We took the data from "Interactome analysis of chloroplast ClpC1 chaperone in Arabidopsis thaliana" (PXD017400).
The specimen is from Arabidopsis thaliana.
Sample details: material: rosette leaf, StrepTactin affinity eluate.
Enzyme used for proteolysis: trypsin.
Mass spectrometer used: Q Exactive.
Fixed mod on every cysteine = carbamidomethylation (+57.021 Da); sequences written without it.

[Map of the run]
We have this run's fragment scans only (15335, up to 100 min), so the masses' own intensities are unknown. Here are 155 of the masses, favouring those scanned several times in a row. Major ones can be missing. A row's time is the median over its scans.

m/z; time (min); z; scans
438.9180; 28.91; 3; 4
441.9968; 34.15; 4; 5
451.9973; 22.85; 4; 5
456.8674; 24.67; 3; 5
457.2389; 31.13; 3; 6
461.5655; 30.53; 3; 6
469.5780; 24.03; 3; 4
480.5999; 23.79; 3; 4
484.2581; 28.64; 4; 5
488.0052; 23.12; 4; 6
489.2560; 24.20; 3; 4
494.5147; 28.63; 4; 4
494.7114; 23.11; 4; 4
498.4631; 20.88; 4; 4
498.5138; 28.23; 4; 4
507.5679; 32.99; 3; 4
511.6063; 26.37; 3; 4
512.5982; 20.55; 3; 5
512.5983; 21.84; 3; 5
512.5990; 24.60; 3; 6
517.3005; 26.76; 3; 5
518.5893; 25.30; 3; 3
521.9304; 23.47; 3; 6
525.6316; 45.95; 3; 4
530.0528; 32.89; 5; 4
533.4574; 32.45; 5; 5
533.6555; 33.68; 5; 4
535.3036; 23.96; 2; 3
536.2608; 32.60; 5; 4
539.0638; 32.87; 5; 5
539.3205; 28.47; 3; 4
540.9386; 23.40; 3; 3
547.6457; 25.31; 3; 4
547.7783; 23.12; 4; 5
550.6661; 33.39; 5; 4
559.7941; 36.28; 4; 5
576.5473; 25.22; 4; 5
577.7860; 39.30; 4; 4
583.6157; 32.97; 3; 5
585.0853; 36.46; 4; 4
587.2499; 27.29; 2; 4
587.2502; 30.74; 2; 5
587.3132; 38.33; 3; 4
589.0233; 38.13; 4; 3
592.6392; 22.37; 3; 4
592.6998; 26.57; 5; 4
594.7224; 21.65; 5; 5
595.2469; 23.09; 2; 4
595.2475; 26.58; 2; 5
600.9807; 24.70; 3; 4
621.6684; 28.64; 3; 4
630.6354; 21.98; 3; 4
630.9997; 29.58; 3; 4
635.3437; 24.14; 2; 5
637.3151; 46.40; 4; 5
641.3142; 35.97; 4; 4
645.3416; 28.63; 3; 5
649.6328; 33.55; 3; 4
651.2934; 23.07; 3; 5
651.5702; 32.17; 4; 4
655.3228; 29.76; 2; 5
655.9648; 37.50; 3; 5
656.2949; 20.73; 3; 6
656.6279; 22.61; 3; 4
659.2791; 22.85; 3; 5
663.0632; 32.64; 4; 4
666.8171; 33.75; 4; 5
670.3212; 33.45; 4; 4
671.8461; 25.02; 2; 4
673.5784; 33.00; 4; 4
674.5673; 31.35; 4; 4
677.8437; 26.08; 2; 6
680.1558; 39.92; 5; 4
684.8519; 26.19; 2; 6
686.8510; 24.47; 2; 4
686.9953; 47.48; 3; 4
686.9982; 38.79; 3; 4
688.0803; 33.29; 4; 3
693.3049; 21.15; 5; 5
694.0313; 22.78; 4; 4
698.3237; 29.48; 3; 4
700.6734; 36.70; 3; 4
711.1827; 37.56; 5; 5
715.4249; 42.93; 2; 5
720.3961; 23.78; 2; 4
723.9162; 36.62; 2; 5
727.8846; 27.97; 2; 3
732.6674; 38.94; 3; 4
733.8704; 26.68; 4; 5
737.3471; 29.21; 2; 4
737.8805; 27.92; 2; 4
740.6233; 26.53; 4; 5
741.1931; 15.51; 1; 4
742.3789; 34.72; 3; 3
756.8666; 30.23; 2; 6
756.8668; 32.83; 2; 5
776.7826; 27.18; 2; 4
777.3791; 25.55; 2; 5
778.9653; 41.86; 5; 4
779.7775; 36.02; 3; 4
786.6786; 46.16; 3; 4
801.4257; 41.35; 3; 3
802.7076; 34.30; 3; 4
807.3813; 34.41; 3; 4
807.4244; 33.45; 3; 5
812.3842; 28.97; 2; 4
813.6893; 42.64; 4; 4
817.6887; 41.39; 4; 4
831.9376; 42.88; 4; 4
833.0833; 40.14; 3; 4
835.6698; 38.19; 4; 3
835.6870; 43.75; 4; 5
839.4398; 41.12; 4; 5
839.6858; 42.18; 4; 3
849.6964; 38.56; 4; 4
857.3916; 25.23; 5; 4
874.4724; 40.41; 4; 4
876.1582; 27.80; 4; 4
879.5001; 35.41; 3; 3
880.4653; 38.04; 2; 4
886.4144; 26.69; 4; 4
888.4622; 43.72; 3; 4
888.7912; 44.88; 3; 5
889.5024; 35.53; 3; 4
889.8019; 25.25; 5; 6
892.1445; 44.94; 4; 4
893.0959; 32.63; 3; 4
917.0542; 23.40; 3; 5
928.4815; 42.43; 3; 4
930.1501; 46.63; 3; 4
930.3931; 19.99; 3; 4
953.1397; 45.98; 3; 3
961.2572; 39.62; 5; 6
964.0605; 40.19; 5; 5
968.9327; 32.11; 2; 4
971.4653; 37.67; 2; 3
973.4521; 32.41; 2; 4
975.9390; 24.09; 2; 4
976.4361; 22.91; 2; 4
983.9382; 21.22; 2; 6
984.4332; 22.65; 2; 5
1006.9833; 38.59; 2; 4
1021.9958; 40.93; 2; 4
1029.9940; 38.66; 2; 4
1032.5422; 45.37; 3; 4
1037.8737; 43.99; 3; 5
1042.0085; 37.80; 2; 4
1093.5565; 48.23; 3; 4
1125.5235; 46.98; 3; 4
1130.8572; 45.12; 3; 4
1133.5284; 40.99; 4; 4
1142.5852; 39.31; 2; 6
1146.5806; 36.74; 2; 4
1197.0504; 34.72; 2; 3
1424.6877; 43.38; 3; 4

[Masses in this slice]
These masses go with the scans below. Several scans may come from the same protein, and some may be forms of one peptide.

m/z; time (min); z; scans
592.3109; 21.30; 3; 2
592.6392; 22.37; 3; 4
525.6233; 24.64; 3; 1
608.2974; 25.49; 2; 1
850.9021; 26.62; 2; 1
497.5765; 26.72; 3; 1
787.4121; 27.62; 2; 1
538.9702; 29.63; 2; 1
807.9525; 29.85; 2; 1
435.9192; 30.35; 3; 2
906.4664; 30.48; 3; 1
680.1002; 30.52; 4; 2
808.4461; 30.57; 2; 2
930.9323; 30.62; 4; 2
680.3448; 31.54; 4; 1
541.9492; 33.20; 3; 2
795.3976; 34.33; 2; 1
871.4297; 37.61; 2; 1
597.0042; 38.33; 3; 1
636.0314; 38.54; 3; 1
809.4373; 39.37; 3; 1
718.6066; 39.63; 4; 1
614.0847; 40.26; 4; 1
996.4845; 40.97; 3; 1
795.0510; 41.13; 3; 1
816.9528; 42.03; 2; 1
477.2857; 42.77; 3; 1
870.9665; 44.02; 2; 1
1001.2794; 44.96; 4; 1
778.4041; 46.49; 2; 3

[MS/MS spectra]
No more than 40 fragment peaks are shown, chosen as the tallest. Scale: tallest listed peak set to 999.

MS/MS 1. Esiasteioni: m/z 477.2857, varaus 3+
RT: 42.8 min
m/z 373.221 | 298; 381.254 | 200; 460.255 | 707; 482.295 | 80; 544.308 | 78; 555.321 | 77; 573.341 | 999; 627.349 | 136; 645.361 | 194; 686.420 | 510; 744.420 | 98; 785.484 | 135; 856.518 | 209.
Rank 1: TVYPLAVILSPTR, secure
Source protein: DEAD-box ATP-dependent RNA helicase 37 (RH37, Q84W89)
Ion assignments: 373.22 (y3); 460.26 (y4); 555.32 (y5-H2O); 573.34 (y5); 627.35 (b6-H2O); 645.36 (b6); 686.42 (y6); 744.42 (b7); 785.48 (y7); 856.52 (y8)

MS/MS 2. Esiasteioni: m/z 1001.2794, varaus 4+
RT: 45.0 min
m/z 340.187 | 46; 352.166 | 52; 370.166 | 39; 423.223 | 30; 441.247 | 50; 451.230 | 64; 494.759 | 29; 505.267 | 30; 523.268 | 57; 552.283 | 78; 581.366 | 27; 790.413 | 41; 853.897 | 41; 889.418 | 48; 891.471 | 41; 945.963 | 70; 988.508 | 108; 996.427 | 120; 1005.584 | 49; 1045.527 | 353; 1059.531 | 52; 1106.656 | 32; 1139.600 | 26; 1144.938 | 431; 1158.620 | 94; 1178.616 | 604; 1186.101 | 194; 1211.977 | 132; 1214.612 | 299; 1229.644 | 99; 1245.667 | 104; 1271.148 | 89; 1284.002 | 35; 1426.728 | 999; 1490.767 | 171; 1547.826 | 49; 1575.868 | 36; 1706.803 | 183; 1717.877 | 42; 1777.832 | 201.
Rank 1: GPNTVTPEILKPDVIGPGVNILAGW(+31.99)SDAIGPTGLDKDSR, outside chance
Source protein: Subtilisin-like protease SBT1.8 (SBT1.8, Q9ZUF6), if the peptide is right
Ion assignments: 340.19 (internal-PEI); 352.17 (b4-H2O); 370.17 (b4); 451.23 (b5-H2O); 494.76 (y9++); 505.27 (y4); 523.27 (y10++); 552.28 (b6-H2O); 581.37 (internal-PEILK); 790.41 (y7); 853.90 (y16++); 889.42 (y17++); 891.47 (b9-H2O); 945.96 (y18++); 988.51 (y9); 1045.53 (y10); 1059.53 (y20++); 1144.94 (y33+++); 1158.62 (y11); 1178.62 (y34+++); 1186.10 (y23++); 1214.61 (y24++); 1229.64 (y12); 1271.15 (y25++); 1426.73 (y28++); 1490.77 (y29++); 1547.83 (b31-NH3++); 1706.80 (y16); 1777.83 (y17)

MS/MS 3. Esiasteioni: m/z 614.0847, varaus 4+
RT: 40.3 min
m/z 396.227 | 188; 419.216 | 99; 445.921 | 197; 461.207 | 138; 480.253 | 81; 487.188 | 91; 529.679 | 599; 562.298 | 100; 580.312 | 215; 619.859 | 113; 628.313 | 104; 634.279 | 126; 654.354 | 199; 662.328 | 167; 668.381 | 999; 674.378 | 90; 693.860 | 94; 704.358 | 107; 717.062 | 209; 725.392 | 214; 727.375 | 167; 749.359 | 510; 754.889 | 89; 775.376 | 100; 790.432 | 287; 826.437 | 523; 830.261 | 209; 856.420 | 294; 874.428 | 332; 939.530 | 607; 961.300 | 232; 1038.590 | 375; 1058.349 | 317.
Rank 1: EGKVPSFEPFPSLVLTAHGIEAK, probable
Source protein: Quinolinate synthase, chloroplastic (QS, Q9FGS4)
Ion assignments: 396.23 (b4-H2O); 445.92 (y13+++); 580.31 (b6-H2O); 619.86 (y12++); 654.35 (y6); 668.38 (y13++); 725.39 (y7); 727.38 (b7-H2O); 790.43 (y15++); 826.44 (y8); 856.42 (b8-H2O); 874.43 (b8); 939.53 (y9); 1038.59 (y10)

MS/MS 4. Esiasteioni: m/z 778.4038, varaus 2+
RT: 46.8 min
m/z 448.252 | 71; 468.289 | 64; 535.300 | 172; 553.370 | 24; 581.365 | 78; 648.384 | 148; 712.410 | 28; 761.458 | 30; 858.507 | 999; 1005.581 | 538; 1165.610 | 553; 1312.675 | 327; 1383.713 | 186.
Rank 1: TAAFCFPIISGIMK, secure
Source protein: DEAD-box ATP-dependent RNA helicase 37 (RH37, Q84W89) (or a close relative)
Ion assignments: 448.25 (y4); 581.37 (internal-PIISGI); 761.46 (y7); 858.51 (y8); 1005.58 (y9); 1165.61 (y10); 1312.68 (y11); 1383.71 (y12)

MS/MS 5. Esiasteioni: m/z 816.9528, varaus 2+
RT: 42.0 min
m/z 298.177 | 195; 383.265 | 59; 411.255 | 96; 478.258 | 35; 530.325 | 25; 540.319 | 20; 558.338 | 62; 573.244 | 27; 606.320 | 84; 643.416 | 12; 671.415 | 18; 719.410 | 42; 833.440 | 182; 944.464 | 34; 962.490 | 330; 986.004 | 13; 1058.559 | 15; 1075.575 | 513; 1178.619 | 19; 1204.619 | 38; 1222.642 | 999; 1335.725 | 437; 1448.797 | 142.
Rank 1: SPLLFLENIQTTTR, secure
Source protein: DPP6 N-terminal domain-like protein (C24_LOCUS2217, A0A5S9VGT3)
Ion assignments: 298.18 (b3); 383.27 (a4); 411.26 (b4); 478.26 (y4); 540.32 (b5-H2O); 558.34 (b5); 606.32 (y5); 643.42 (a6); 671.42 (b6); 719.41 (y6); 833.44 (y7); 944.46 (y8-H2O); 962.49 (y8); 1058.56 (y9-NH3); 1075.58 (y9); 1204.62 (y10-H2O); 1222.64 (y10); 1335.73 (y11); 1448.80 (y12)

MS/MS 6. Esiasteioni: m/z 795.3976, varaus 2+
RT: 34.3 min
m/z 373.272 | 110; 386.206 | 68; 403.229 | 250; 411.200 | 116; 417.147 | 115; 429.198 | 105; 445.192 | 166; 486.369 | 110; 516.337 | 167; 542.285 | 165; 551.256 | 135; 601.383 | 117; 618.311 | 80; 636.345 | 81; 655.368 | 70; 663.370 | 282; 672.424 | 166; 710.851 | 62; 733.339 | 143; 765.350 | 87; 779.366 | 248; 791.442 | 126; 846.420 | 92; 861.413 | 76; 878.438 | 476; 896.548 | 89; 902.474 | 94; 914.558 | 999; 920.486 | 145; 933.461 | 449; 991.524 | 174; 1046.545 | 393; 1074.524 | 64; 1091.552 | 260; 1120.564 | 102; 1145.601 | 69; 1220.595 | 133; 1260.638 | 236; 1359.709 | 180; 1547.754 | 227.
Rank 1: TEVDVISIDVDAADK, secure
Source protein: DPP6 N-terminal domain-like protein (C24_LOCUS2217, A0A5S9VGT3)
Ion assignments: 386.21 (y4-H2O); 445.19 (b4); 618.31 (y6); 733.34 (y7); 846.42 (y8); 933.46 (y9); 1046.55 (y10); 1145.60 (y11); 1260.64 (y12); 1359.71 (y13)

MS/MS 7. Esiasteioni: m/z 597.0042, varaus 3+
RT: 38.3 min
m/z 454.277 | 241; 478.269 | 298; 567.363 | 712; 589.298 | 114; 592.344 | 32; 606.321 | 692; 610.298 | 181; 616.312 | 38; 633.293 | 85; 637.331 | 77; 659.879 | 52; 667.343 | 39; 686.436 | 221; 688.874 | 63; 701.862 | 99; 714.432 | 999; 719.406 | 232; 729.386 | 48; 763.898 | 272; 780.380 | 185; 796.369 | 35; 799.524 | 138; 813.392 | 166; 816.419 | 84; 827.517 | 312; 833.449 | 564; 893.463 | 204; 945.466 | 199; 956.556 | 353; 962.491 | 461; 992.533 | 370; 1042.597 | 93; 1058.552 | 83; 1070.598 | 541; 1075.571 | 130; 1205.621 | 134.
Against scan 5, this peptide measures about 156.10 Da heavier. The peaks in common include scan 5's y4, y5, y6, y7, y8 and y9. Moved by the same mass: that scan's b3 to 454.28 (b4 here), b4 to 567.36 (b5 here), b5 to 714.43 (b6 here), b6 to 827.52 (b7 here).
Rank 1: RSPLLFLENIQTTTR, secure
Source protein: DPP6 N-terminal domain-like protein (C24_LOCUS2217, A0A5S9VGT3)
Ion assignments: 454.28 (b4); 478.27 (y4); 567.36 (b5); 589.30 (y5-NH3); 592.34 (b10++); 606.32 (y5); 686.44 (a6); 714.43 (b6); 719.41 (y6); 799.52 (a7); 816.42 (y7-NH3); 827.52 (b7); 833.45 (y7); 945.47 (y8-NH3); 956.56 (b8); 962.49 (y8); 1058.55 (y9-NH3); 1070.60 (b9); 1075.57 (y9); 1205.62 (y10-NH3)

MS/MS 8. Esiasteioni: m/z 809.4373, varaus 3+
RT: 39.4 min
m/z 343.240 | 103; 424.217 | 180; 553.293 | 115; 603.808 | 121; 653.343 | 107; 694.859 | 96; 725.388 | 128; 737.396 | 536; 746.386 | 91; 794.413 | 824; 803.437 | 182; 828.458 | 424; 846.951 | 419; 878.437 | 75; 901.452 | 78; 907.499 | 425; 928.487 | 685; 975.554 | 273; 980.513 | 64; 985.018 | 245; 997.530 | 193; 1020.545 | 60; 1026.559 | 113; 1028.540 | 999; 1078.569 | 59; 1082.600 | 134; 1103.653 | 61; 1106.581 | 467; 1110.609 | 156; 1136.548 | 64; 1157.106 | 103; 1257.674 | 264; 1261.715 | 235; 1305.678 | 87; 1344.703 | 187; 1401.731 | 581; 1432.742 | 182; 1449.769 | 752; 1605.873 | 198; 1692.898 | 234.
Rank 1: LTGVSLYSGVGMGTKPLELVYNK, secure
Source protein: Subtilisin-like protease SBT1.8 (SBT1.8, Q9ZUF6)
Ion assignments: 424.22 (y3); 725.39 (y13++); 803.44 (y15++); 846.95 (y16++); 928.49 (y17++); 975.55 (y8); 985.02 (y18++); 1028.54 (y19++); 1103.65 (y9); 1106.58 (y21++); 1157.11 (y22++); 1261.72 (y11); 1432.74 (y13-NH3); 1449.77 (y13); 1605.87 (y15); 1692.90 (y16)

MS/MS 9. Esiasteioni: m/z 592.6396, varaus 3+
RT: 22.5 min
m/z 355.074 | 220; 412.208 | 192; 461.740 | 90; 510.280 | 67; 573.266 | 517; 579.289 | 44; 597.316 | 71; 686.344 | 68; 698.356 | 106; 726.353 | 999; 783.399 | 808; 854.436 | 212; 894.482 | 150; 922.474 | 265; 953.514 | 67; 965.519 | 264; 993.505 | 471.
Rank 1: NRPAASEPVAPLPAN(+0.98)DR, probable
Source protein: DEAD-box ATP-dependent RNA helicase 37 (RH37, Q84W89)
Ion assignments: 412.21 (b8++); 461.74 (b9++); 510.28 (b5); 573.27 (y5); 579.29 (b6-H2O); 597.32 (b6); 686.34 (y6); 698.36 (a7); 726.35 (b7); 783.40 (y7); 854.44 (y8); 894.48 (a9); 922.47 (b9); 953.51 (y9); 965.52 (a10); 993.51 (b10)

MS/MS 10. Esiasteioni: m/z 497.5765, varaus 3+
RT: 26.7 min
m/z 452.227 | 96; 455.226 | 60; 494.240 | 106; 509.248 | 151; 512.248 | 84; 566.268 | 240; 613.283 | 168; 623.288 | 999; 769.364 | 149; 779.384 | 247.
Rank 1: WAPGGSGVGVGGGGGYR, probable
Source protein: DEAD-box ATP-dependent RNA helicase 37 (RH37, Q84W89)
Ion assignments: 452.23 (y4); 455.23 (internal-PGGSGV); 509.25 (y5); 566.27 (y6); 613.28 (b7); 623.29 (y7); 769.36 (b9); 779.38 (y9)

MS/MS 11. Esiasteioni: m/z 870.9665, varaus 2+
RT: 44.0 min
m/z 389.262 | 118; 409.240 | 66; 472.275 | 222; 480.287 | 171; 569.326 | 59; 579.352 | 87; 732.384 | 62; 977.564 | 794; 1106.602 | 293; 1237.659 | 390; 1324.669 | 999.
Rank 1: VFGISMEPSTLVAYVK, probable
Source protein: Proline--tRNA ligase, chloroplastic/mitochondrial (OVA6, Q9FYR6)
Ion assignments: 409.24 (y3); 480.29 (y4); 569.33 (internal-PSTLVA); 579.35 (y5); 977.56 (y9); 1106.60 (y10); 1237.66 (y11); 1324.67 (y12)

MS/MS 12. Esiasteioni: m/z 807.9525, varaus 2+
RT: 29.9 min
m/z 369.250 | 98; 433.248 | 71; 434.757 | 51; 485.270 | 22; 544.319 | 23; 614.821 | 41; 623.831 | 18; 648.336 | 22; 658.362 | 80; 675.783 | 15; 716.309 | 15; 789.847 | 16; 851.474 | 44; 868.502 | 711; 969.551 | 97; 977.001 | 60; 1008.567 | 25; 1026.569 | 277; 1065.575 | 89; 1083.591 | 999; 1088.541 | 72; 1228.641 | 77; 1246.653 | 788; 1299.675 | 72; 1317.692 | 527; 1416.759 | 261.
Rank 1: VVVAYGGTPINQQLR, secure
Source protein: DEAD-box ATP-dependent RNA helicase 37 (RH37, Q84W89)
Ion assignments: 369.25 (b4); 433.25 (internal-VVAY); 434.76 (y7++); 544.32 (y4); 614.82 (y11-H2O++); 623.83 (y11++); 658.36 (y5); 851.47 (y7-NH3); 868.50 (y7); 969.55 (y8); 1008.57 (y9-H2O); 1026.57 (y9); 1065.58 (y10-H2O); 1083.59 (y10); 1228.64 (y11-H2O); 1246.65 (y11); 1299.68 (y12-H2O); 1317.69 (y12); 1416.76 (y13)

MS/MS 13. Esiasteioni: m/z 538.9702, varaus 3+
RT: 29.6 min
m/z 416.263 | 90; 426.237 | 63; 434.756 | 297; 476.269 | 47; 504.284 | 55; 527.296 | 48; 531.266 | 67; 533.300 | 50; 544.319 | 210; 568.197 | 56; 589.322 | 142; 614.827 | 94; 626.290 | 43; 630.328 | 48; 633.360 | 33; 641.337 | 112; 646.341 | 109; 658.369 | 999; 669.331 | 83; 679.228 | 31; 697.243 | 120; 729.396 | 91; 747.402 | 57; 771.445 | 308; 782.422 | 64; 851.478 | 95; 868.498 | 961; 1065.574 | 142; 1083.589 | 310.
Same neutral mass as scan 12, in a different charge state and at about the same time. Shared peaks include that scan's y4, y7, y7++ and y10.
Rank 1: VVVAYGGTPINQQLR, probable
Source protein: DEAD-box ATP-dependent RNA helicase 37 (RH37, Q84W89)
Ion assignments: 416.26 (y3); 426.24 (y7-NH3++); 434.76 (y7++); 476.27 (y8-H2O++); 527.30 (y4-NH3); 544.32 (y4); 614.83 (y11-H2O++); 641.34 (y5-NH3); 729.40 (b8-H2O); 747.40 (b8); 771.45 (y6); 851.48 (y7-NH3); 868.50 (y7); 1065.57 (y10-H2O); 1083.59 (y10)

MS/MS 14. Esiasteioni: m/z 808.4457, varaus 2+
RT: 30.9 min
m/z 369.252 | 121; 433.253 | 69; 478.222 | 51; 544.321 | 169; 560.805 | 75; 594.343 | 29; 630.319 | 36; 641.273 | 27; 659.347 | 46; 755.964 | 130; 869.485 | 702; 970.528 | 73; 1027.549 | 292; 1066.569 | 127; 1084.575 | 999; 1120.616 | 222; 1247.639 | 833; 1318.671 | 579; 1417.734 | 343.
Compared with scan 12, the neutral mass is about 0.99 Da heavier. Shared peaks include that scan's b4 and y4. Moved by the same mass: that scan's y5 to 659.35, y7 to 869.49, y8 to 970.53, y9 to 1027.55, y10 to 1084.58.
Rank 1: VVVAYGGTPIN(+0.98)QQLR, secure
Source protein: DEAD-box ATP-dependent RNA helicase 37 (RH37, Q84W89)
Ion assignments: 369.25 (b4); 544.32 (y4); 659.35 (y5); 869.49 (y7); 970.53 (y8); 1027.55 (y9); 1066.57 (y10-H2O); 1084.58 (y10); 1247.64 (y11); 1318.67 (y12); 1417.73 (y13)

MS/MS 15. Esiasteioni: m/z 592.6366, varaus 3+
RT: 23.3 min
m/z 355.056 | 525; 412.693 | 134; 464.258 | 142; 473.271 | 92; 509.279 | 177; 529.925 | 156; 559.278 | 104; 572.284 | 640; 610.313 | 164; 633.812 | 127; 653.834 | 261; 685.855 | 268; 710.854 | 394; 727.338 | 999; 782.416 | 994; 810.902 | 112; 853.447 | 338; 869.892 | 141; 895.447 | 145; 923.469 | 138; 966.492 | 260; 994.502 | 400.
Rank 1: N(+0.98)RPAASEPVAPLPANDR, favoured
Source protein: DEAD-box ATP-dependent RNA helicase 37 (RH37, Q84W89), if the peptide is right
Ion assignments: 412.69 (b8++); 572.28 (y5); 727.34 (b7); 782.42 (y7); 853.45 (y8); 923.47 (b9); 994.50 (b10)

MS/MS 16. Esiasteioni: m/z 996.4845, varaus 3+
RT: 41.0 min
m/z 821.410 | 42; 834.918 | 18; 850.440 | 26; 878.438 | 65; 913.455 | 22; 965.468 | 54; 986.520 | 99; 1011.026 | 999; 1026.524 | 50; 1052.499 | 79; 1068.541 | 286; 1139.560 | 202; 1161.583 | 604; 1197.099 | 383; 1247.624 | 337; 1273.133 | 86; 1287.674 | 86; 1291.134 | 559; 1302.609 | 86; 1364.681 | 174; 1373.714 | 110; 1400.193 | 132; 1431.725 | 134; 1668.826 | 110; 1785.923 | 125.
Rank 1: GMAFSTAWDPVRPGIVYSSSGPTFATER, secure
Source protein: DPP6 N-terminal domain-like protein (C24_LOCUS2217, A0A5S9VGT3)
Ion assignments: 821.41 (y7); 834.92 (y16++); 878.44 (y8); 965.47 (y9); 1011.03 (y19++); 1052.50 (y10); 1068.54 (y20++); 1161.58 (y21++); 1197.10 (y22++); 1247.62 (y23++); 1291.13 (y24++); 1302.61 (y12); 1364.68 (y25++); 1400.19 (y26++); 1668.83 (y16)

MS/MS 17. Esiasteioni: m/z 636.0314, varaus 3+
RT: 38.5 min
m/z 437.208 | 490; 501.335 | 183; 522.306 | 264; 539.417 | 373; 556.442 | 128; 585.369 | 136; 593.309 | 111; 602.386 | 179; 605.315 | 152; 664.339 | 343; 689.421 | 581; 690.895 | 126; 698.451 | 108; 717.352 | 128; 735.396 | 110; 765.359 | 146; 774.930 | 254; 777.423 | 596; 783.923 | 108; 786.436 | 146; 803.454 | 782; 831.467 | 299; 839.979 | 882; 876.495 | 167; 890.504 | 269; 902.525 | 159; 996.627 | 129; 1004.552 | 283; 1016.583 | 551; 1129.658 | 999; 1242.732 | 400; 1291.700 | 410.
Rank 1: NLLADHILNVNSTLLQK, secure
Source protein: 16S rRNA processing protein RimM family (C24_LOCUS24707, A0A5S9YCN4)
Ion assignments: 501.34 (y4); 585.37 (y5-NH3); 602.39 (y5); 664.34 (b6); 689.42 (y6); 774.93 (y14-NH3++); 777.42 (b7); 786.44 (y7-NH3); 803.45 (y7); 831.47 (y15-NH3++); 839.98 (y15++); 890.50 (b8); 902.53 (y8); 1004.55 (b9); 1016.58 (y9); 1129.66 (y10); 1242.73 (y11)

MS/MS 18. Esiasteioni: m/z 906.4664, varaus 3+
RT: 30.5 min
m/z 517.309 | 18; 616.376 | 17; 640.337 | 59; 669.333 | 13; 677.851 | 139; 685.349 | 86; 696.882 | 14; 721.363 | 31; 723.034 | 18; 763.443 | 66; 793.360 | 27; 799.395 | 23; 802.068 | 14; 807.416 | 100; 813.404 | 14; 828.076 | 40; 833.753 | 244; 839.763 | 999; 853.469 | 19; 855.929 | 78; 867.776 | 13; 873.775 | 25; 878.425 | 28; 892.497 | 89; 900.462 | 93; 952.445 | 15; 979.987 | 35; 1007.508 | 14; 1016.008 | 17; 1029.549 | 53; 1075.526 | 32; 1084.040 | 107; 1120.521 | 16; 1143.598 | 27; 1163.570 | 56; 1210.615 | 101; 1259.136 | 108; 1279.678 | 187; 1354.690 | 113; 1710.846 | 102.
Rank 1: VTPPGVHAFTPATSPNNHEFVAVATR, secure
Source protein: DPP6 N-terminal domain-like protein (C24_LOCUS2217, A0A5S9VGT3)
Ion assignments: 517.31 (y5); 616.38 (y6); 669.33 (y12-NH3++); 677.85 (y12++); 721.36 (y13++); 763.44 (y7); 807.42 (y15++); 839.76 (y24+++); 855.93 (y16++); 892.50 (y8); 900.46 (parent-H2O+++); 979.99 (y18++); 1029.55 (y9); 1075.53 (y20-NH3++); 1084.04 (y20++); 1143.60 (y10); 1210.62 (y23++); 1259.14 (y24++); 1354.69 (y12); 1710.85 (y16)

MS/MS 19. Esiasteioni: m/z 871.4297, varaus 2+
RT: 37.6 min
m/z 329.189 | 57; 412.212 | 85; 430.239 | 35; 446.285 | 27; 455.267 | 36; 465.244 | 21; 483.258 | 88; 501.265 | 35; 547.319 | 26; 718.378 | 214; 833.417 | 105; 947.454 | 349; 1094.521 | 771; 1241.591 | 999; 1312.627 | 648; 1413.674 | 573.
Rank 1: SGLATAFFNDGNTSLAR, secure
Source protein: DEAD-box ATP-dependent RNA helicase 37 (RH37, Q84W89)
Ion assignments: 483.26 (b6-H2O); 501.27 (b6); 547.32 (y5); 718.38 (y7); 833.42 (y8); 947.45 (y9); 1094.52 (y10); 1241.59 (y11); 1312.63 (y12); 1413.67 (y13)

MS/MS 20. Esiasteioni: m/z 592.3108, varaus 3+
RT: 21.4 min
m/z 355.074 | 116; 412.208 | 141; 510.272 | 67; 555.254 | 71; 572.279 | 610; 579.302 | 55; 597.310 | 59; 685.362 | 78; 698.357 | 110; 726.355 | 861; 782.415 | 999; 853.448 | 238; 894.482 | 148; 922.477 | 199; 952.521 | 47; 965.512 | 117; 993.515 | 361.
Against scan 9, the neutral mass is about 0.99 Da lighter. Recurring here: that scan's b5, b6, b7, b8++, b9 and b10. Moved by the same mass: that scan's y5 to 572.28, y6 to 685.36, y7 to 782.42, y8 to 853.45, y9 to 952.52.
Rank 1: NRPAASEPVAPLPANDR, secure
Source protein: DEAD-box ATP-dependent RNA helicase 37 (RH37, Q84W89)
Ion assignments: 412.21 (b8++); 510.27 (b5); 555.25 (y5-NH3); 572.28 (y5); 579.30 (b6-H2O); 597.31 (b6); 685.36 (y6); 698.36 (a7); 726.36 (b7); 782.42 (y7); 853.45 (y8); 894.48 (a9); 922.48 (b9); 952.52 (y9); 965.51 (a10); 993.52 (b10)

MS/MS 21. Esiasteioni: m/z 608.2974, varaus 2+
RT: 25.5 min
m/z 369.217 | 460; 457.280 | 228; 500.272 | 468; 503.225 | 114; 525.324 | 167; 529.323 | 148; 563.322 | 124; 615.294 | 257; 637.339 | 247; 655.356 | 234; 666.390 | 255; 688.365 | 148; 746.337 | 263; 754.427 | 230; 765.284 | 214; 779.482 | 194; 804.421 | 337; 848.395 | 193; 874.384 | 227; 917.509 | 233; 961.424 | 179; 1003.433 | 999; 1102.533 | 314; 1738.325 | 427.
Rank 1: IVEQMDMPPR, secure
Source protein: DEAD-box ATP-dependent RNA helicase 37 (RH37, Q84W89) (or a close relative)
Ion assignments: 500.27 (y4); 615.29 (y5); 746.34 (y6); 874.38 (y7); 1003.43 (y8)

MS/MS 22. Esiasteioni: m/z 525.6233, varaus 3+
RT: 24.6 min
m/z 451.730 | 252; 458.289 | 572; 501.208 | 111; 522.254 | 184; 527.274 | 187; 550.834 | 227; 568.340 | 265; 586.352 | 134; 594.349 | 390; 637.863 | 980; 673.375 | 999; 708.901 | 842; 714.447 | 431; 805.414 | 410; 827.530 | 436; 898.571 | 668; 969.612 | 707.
Rank 1: SAAASSMAALKQPTIK, secure
Source protein: ATP-citrate synthase beta chain protein 1 (ACLB-1, Q9C522) (or a close relative)
Ion assignments: 458.29 (y4); 550.83 (y10++); 568.34 (y5-H2O); 586.35 (y5); 594.35 (y11++); 637.86 (y12++); 673.38 (y13++); 708.90 (y14++); 714.45 (y6); 827.53 (y7); 898.57 (y8); 969.61 (y9)

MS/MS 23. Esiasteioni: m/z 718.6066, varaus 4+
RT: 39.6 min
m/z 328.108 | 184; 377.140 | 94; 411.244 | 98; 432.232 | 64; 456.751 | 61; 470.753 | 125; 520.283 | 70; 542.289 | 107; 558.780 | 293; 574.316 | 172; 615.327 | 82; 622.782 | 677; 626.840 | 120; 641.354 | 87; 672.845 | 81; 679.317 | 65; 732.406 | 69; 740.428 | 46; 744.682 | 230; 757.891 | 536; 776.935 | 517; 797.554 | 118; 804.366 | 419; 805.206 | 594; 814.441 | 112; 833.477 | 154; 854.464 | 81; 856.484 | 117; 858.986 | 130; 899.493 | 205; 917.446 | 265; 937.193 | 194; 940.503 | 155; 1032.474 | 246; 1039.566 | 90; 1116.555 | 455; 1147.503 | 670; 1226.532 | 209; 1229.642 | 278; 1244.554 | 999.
Rank 1: GLDIPHVAHVVNFDLPN(+0.98)DIDDYVHR, secure
Source protein: DEAD-box ATP-dependent RNA helicase 37 (RH37, Q84W89) (or a close relative)
Ion assignments: 411.24 (y3); 470.75 (b9++); 520.28 (b10++); 574.32 (y4); 615.33 (b6-H2O); 622.78 (y10++); 626.84 (b12++); 641.35 (internal-PHVAHV); 679.32 (y11++); 732.41 (b7); 757.89 (b14++); 804.37 (y6); 814.44 (b15++); 917.45 (y7); 940.50 (b9); 1032.47 (y8); 1039.57 (b10); 1147.50 (y9); 1226.53 (y10-H2O); 1244.55 (y10)

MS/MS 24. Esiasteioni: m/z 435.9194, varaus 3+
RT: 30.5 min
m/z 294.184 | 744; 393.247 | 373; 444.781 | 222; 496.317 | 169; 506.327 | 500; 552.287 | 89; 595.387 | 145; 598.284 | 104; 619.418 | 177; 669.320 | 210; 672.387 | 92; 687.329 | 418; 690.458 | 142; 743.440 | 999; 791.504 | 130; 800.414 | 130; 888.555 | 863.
Rank 1: SDSKPTALLVFK, secure
Source protein: Subtilisin-like protease SBT1.8 (SBT1.8, Q9ZUF6)
Ion assignments: 294.18 (y2); 393.25 (y3); 444.78 (y8++); 506.33 (y4); 598.28 (b6-H2O); 619.42 (y5); 669.32 (b7-H2O); 687.33 (b7); 690.46 (y6); 791.50 (y7); 800.41 (b8); 888.56 (y8)

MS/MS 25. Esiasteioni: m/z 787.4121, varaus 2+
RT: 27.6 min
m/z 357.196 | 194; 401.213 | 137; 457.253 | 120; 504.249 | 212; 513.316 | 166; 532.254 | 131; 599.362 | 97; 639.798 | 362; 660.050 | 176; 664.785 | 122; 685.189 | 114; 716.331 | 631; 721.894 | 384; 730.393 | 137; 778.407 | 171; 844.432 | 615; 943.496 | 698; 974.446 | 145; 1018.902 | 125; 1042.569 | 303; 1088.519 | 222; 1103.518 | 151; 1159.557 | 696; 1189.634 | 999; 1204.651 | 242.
Rank 1: MPGVFVVKPDGSGQR, secure
Source protein: DPP6 N-terminal domain-like protein (C24_LOCUS2217, A0A5S9VGT3)
Ion assignments: 504.25 (y5); 532.25 (b5); 716.33 (y7); 721.89 (y14++); 730.39 (b7); 778.41 (parent-H2O++); 844.43 (y8); 943.50 (y9); 1042.57 (y10); 1189.63 (y11)

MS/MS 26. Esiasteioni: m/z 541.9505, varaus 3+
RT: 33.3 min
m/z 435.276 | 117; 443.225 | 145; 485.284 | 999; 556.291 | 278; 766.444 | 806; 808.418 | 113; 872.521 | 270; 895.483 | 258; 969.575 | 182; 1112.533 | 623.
Rank 1: LIADVGCEPILHMR, probable
Source protein: Quinolinate synthase, chloroplastic (QS, Q9FGS4)
Ion assignments: 443.23 (y3); 766.44 (y6); 895.48 (y7); 1112.53 (y9)

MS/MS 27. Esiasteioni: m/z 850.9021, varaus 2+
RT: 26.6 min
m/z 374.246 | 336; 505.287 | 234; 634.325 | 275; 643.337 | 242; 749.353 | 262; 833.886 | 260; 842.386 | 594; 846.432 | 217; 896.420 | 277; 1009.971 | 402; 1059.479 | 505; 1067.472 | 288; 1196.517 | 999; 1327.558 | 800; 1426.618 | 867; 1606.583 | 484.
Rank 1: KQEQQYFDEMVQK, secure
Source protein: T-complex protein 1 subunit epsilon (CCT5, O04450)
Ion assignments: 374.25 (y3); 505.29 (y4); 634.33 (y5); 749.35 (y6); 842.39 (parent-NH3++); 896.42 (y7); 1059.48 (y8); 1067.47 (b8); 1196.52 (b9); 1327.56 (b10); 1426.62 (b11)

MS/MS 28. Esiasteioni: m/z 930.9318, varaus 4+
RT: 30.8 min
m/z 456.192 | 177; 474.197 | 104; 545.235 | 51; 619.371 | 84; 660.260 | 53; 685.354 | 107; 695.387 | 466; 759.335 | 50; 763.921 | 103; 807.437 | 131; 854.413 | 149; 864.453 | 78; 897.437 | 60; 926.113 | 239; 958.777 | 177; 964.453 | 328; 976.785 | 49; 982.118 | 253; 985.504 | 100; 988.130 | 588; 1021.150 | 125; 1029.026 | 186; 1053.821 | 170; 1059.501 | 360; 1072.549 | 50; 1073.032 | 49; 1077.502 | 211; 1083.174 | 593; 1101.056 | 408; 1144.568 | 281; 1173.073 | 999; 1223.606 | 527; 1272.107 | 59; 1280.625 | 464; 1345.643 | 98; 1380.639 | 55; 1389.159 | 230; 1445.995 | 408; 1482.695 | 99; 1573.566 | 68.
Rank 1: (+42.01)-SASWADVADSENTGSGSSNQNSHPSRPAYVPPHLR, secure
Source protein: DEAD-box ATP-dependent RNA helicase 37 (RH37, Q84W89)
Ion assignments: 456.19 (b4-H2O); 474.20 (b4); 545.24 (b5); 619.37 (y5); 660.26 (b6); 695.39 (y12++); 759.34 (b7); 763.92 (y13++); 807.44 (y14++); 864.45 (y15++); 926.11 (y26+++); 964.45 (y27+++); 985.50 (y17++); 988.13 (y28+++); 1021.15 (y29+++); 1029.03 (y18++); 1059.50 (y30+++); 1072.55 (y19++); 1083.17 (y31+++); 1101.06 (y20++); 1144.57 (y21++); 1173.07 (y22++); 1223.61 (y23++); 1272.11 (y24-NH3++); 1280.63 (y24++)

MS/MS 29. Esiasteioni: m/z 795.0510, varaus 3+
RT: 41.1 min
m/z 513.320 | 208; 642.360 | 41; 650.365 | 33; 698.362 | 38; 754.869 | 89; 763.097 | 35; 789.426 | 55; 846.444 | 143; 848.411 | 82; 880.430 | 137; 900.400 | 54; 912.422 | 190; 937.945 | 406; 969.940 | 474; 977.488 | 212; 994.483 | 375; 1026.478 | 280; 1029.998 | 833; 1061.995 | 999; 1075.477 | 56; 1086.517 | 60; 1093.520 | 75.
Rank 1: FLALDEADRM(+15.99)LDMGFEPQIR, probable
Source protein: DEAD-box ATP-dependent RNA helicase 37 (RH37, Q84W89) (or a close relative)
Ion assignments: 513.32 (y4); 642.36 (y5); 754.87 (y12++); 789.43 (y6); 846.44 (y7); 880.43 (y15-CH4SO++); 912.42 (y15++); 937.95 (y16-CH4SO++); 969.94 (y16++); 977.49 (y8); 994.48 (y17-CH4SO++); 1026.48 (y17++); 1030.00 (y18-CH4SO++); 1062.00 (y18++); 1075.48 (y9-NH3)

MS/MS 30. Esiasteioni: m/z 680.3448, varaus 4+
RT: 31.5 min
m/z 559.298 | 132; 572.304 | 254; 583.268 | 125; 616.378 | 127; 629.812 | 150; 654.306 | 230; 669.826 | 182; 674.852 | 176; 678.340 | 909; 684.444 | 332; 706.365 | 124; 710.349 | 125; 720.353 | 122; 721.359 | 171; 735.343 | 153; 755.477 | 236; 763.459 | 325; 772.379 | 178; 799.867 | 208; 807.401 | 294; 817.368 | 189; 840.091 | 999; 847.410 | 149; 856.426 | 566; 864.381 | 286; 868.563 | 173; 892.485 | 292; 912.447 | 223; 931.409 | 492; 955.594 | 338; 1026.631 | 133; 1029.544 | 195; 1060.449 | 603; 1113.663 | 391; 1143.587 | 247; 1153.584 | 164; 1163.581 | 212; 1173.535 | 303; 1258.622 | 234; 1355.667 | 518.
Against scan 18, this peptide measures about 0.97 Da heavier. Shared peaks include that scan's y6, y7, y8, y9 and y10. Moved by the same mass, divided by the ion's charge: scan 18's y12 to 1355.67, y12++ to 678.34, y16++ to 856.43, y24+++ to 840.09.
Rank 1: VTPPGVHAFTPATSPN(+0.98)NHEFVAVATR, favoured; VTPPGVHAFTPATSPNN(+0.98)HEFVAVATR, outside chance
These differ only in where the modification sits.
Source protein: DPP6 N-terminal domain-like protein (C24_LOCUS2217, A0A5S9VGT3)
Ion assignments for the leading candidate: 559.30 (internal-PPGVHA); 572.30 (y10++); 616.38 (y6); 629.81 (y11++); 669.83 (y12-NH3++); 678.34 (y12++); 763.46 (y7); 772.38 (y14++); 840.09 (y24+++); 847.41 (y16-H2O++); 856.43 (y16++); 892.49 (y8); 1029.54 (y9); 1143.59 (y10); 1153.58 (y22-H2O++); 1258.62 (y11); 1355.67 (y12)

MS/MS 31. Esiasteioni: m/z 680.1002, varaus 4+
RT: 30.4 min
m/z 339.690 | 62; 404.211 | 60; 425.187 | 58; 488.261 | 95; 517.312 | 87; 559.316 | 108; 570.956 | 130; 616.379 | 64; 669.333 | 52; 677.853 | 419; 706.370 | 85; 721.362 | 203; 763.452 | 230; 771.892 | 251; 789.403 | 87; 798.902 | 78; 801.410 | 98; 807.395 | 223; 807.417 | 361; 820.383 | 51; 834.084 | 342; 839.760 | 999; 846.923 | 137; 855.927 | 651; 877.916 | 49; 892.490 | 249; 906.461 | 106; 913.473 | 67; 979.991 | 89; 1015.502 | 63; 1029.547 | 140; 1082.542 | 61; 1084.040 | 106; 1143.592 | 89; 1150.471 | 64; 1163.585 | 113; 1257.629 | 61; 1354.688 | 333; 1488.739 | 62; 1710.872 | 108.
The same neutral mass as scan 18, at another charge and at about the same time. Recurring here: that scan's y12, y12++, y13++, y16, y16++, y18++, y20++ and y24+++.
Rank 1: VTPPGVHAFTPATSPNNHEFVAVATR, secure
Source protein: DPP6 N-terminal domain-like protein (C24_LOCUS2217, A0A5S9VGT3)
Ion assignments: 488.26 (internal-PPGVH); 517.31 (y5); 570.96 (y16+++); 616.38 (y6); 669.33 (y12-NH3++); 677.85 (y12++); 721.36 (y13++); 763.45 (y7); 771.89 (y14++); 798.90 (y15-NH3++); 807.40 (y15++); 807.42 (y23+++); 839.76 (y24+++); 846.92 (y16-H2O++); 855.93 (y16++); 892.49 (y8); 906.46 (y17++); 979.99 (y18++); 1015.50 (y19++); 1029.55 (y9); 1084.04 (y20++); 1143.59 (y10); 1257.63 (y11); 1354.69 (y12); 1710.87 (y16)

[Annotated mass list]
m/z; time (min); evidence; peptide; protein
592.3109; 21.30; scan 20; NRPAASEPVAPLPANDR; RH37
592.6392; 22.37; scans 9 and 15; NRPAASEPVAPLPAN(+0.98)DR; RH37
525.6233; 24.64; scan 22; SAAASSMAALKQPTIK; ACLB-1 (or a close relative)
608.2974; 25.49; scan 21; IVEQMDMPPR; RH37 (or a close relative)
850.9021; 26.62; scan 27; KQEQQYFDEMVQK; CCT5
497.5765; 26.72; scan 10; WAPGGSGVGVGGGGGYR; RH37
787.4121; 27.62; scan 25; MPGVFVVKPDGSGQR; DPP6 N-terminal domain-like protein (A0A5S9VGT3)
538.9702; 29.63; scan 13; VVVAYGGTPINQQLR; RH37
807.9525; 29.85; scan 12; VVVAYGGTPINQQLR; RH37
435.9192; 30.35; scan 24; SDSKPTALLVFK; SBT1.8
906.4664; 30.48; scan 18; VTPPGVHAFTPATSPNNHEFVAVATR; DPP6 N-terminal domain-like protein (A0A5S9VGT3)
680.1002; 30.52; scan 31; VTPPGVHAFTPATSPNNHEFVAVATR; DPP6 N-terminal domain-like protein (A0A5S9VGT3)
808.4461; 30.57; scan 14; VVVAYGGTPIN(+0.98)QQLR; RH37
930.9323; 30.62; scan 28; (+42.01)-SASWADVADSENTGSGSSNQNSHPSRPAYVPPHLR; RH37
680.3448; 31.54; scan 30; VTPPGVHAFTPATSPN(+0.98)NHEFVAVATR (site uncertain); DPP6 N-terminal domain-like protein (A0A5S9VGT3)
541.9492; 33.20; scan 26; LIADVGCEPILHMR; QS
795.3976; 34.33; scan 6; TEVDVISIDVDAADK; DPP6 N-terminal domain-like protein (A0A5S9VGT3)
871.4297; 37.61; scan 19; SGLATAFFNDGNTSLAR; RH37
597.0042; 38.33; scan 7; RSPLLFLENIQTTTR; DPP6 N-terminal domain-like protein (A0A5S9VGT3)
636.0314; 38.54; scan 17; NLLADHILNVNSTLLQK; 16S rRNA processing protein RimM family (A0A5S9YCN4)
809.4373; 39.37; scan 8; LTGVSLYSGVGMGTKPLELVYNK; SBT1.8
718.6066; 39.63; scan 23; GLDIPHVAHVVNFDLPN(+0.98)DIDDYVHR; RH37 (or a close relative)
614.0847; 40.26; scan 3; EGKVPSFEPFPSLVLTAHGIEAK; QS
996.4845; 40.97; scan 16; GMAFSTAWDPVRPGIVYSSSGPTFATER; DPP6 N-terminal domain-like protein (A0A5S9VGT3)
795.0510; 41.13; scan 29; FLALDEADRM(+15.99)LDMGFEPQIR; RH37 (or a close relative)
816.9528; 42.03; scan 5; SPLLFLENIQTTTR; DPP6 N-terminal domain-like protein (A0A5S9VGT3)
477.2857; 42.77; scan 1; TVYPLAVILSPTR; RH37
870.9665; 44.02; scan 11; VFGISMEPSTLVAYVK; OVA6
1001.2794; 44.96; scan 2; GPNTVTPEILKPDVIGPGVNILAGW(+31.99)SDAIGPTGLDKDSR (only a guess); SBT1.8, if the peptide is right
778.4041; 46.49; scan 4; TAAFCFPIISGIMK; RH37 (or a close relative)

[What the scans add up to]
- Scans 1, 4, 9, 10, 12, 13, 14, 19, 20, 21, 23, 28 and 29: 10 peptides of DEAD-box ATP-dependent RNA helicase 37 (RH37, Q84W89). These scans cover residues 2-53, 65-81, 210-223, 235-247, 268-282, 314-333, 335-344, 481-505 and 515-531 of its 633 residues. 4 of the peptides could also come from a close relative. Scan 15 may belong here too.
- Scans 3 and 26: 2 peptides of Quinolinate synthase, chloroplastic (QS, Q9FGS4). These scans cover residues 223-245 and 682-695 of its 718 residues.
- Scans 5, 6, 7, 16, 18, 25, 30 and 31: 6 peptides of DPP6 N-terminal domain-like protein (C24_LOCUS2217, A0A5S9VGT3). These scans cover residues 308-333, 390-404, 430-444 and 449-491 of its 706 residues.
- Scans 8 and 24: 2 peptides of Subtilisin-like protease SBT1.8 (SBT1.8, Q9ZUF6). These scans cover residues 349-371 and 457-468 of its 754 residues. Scan 2 may belong here too.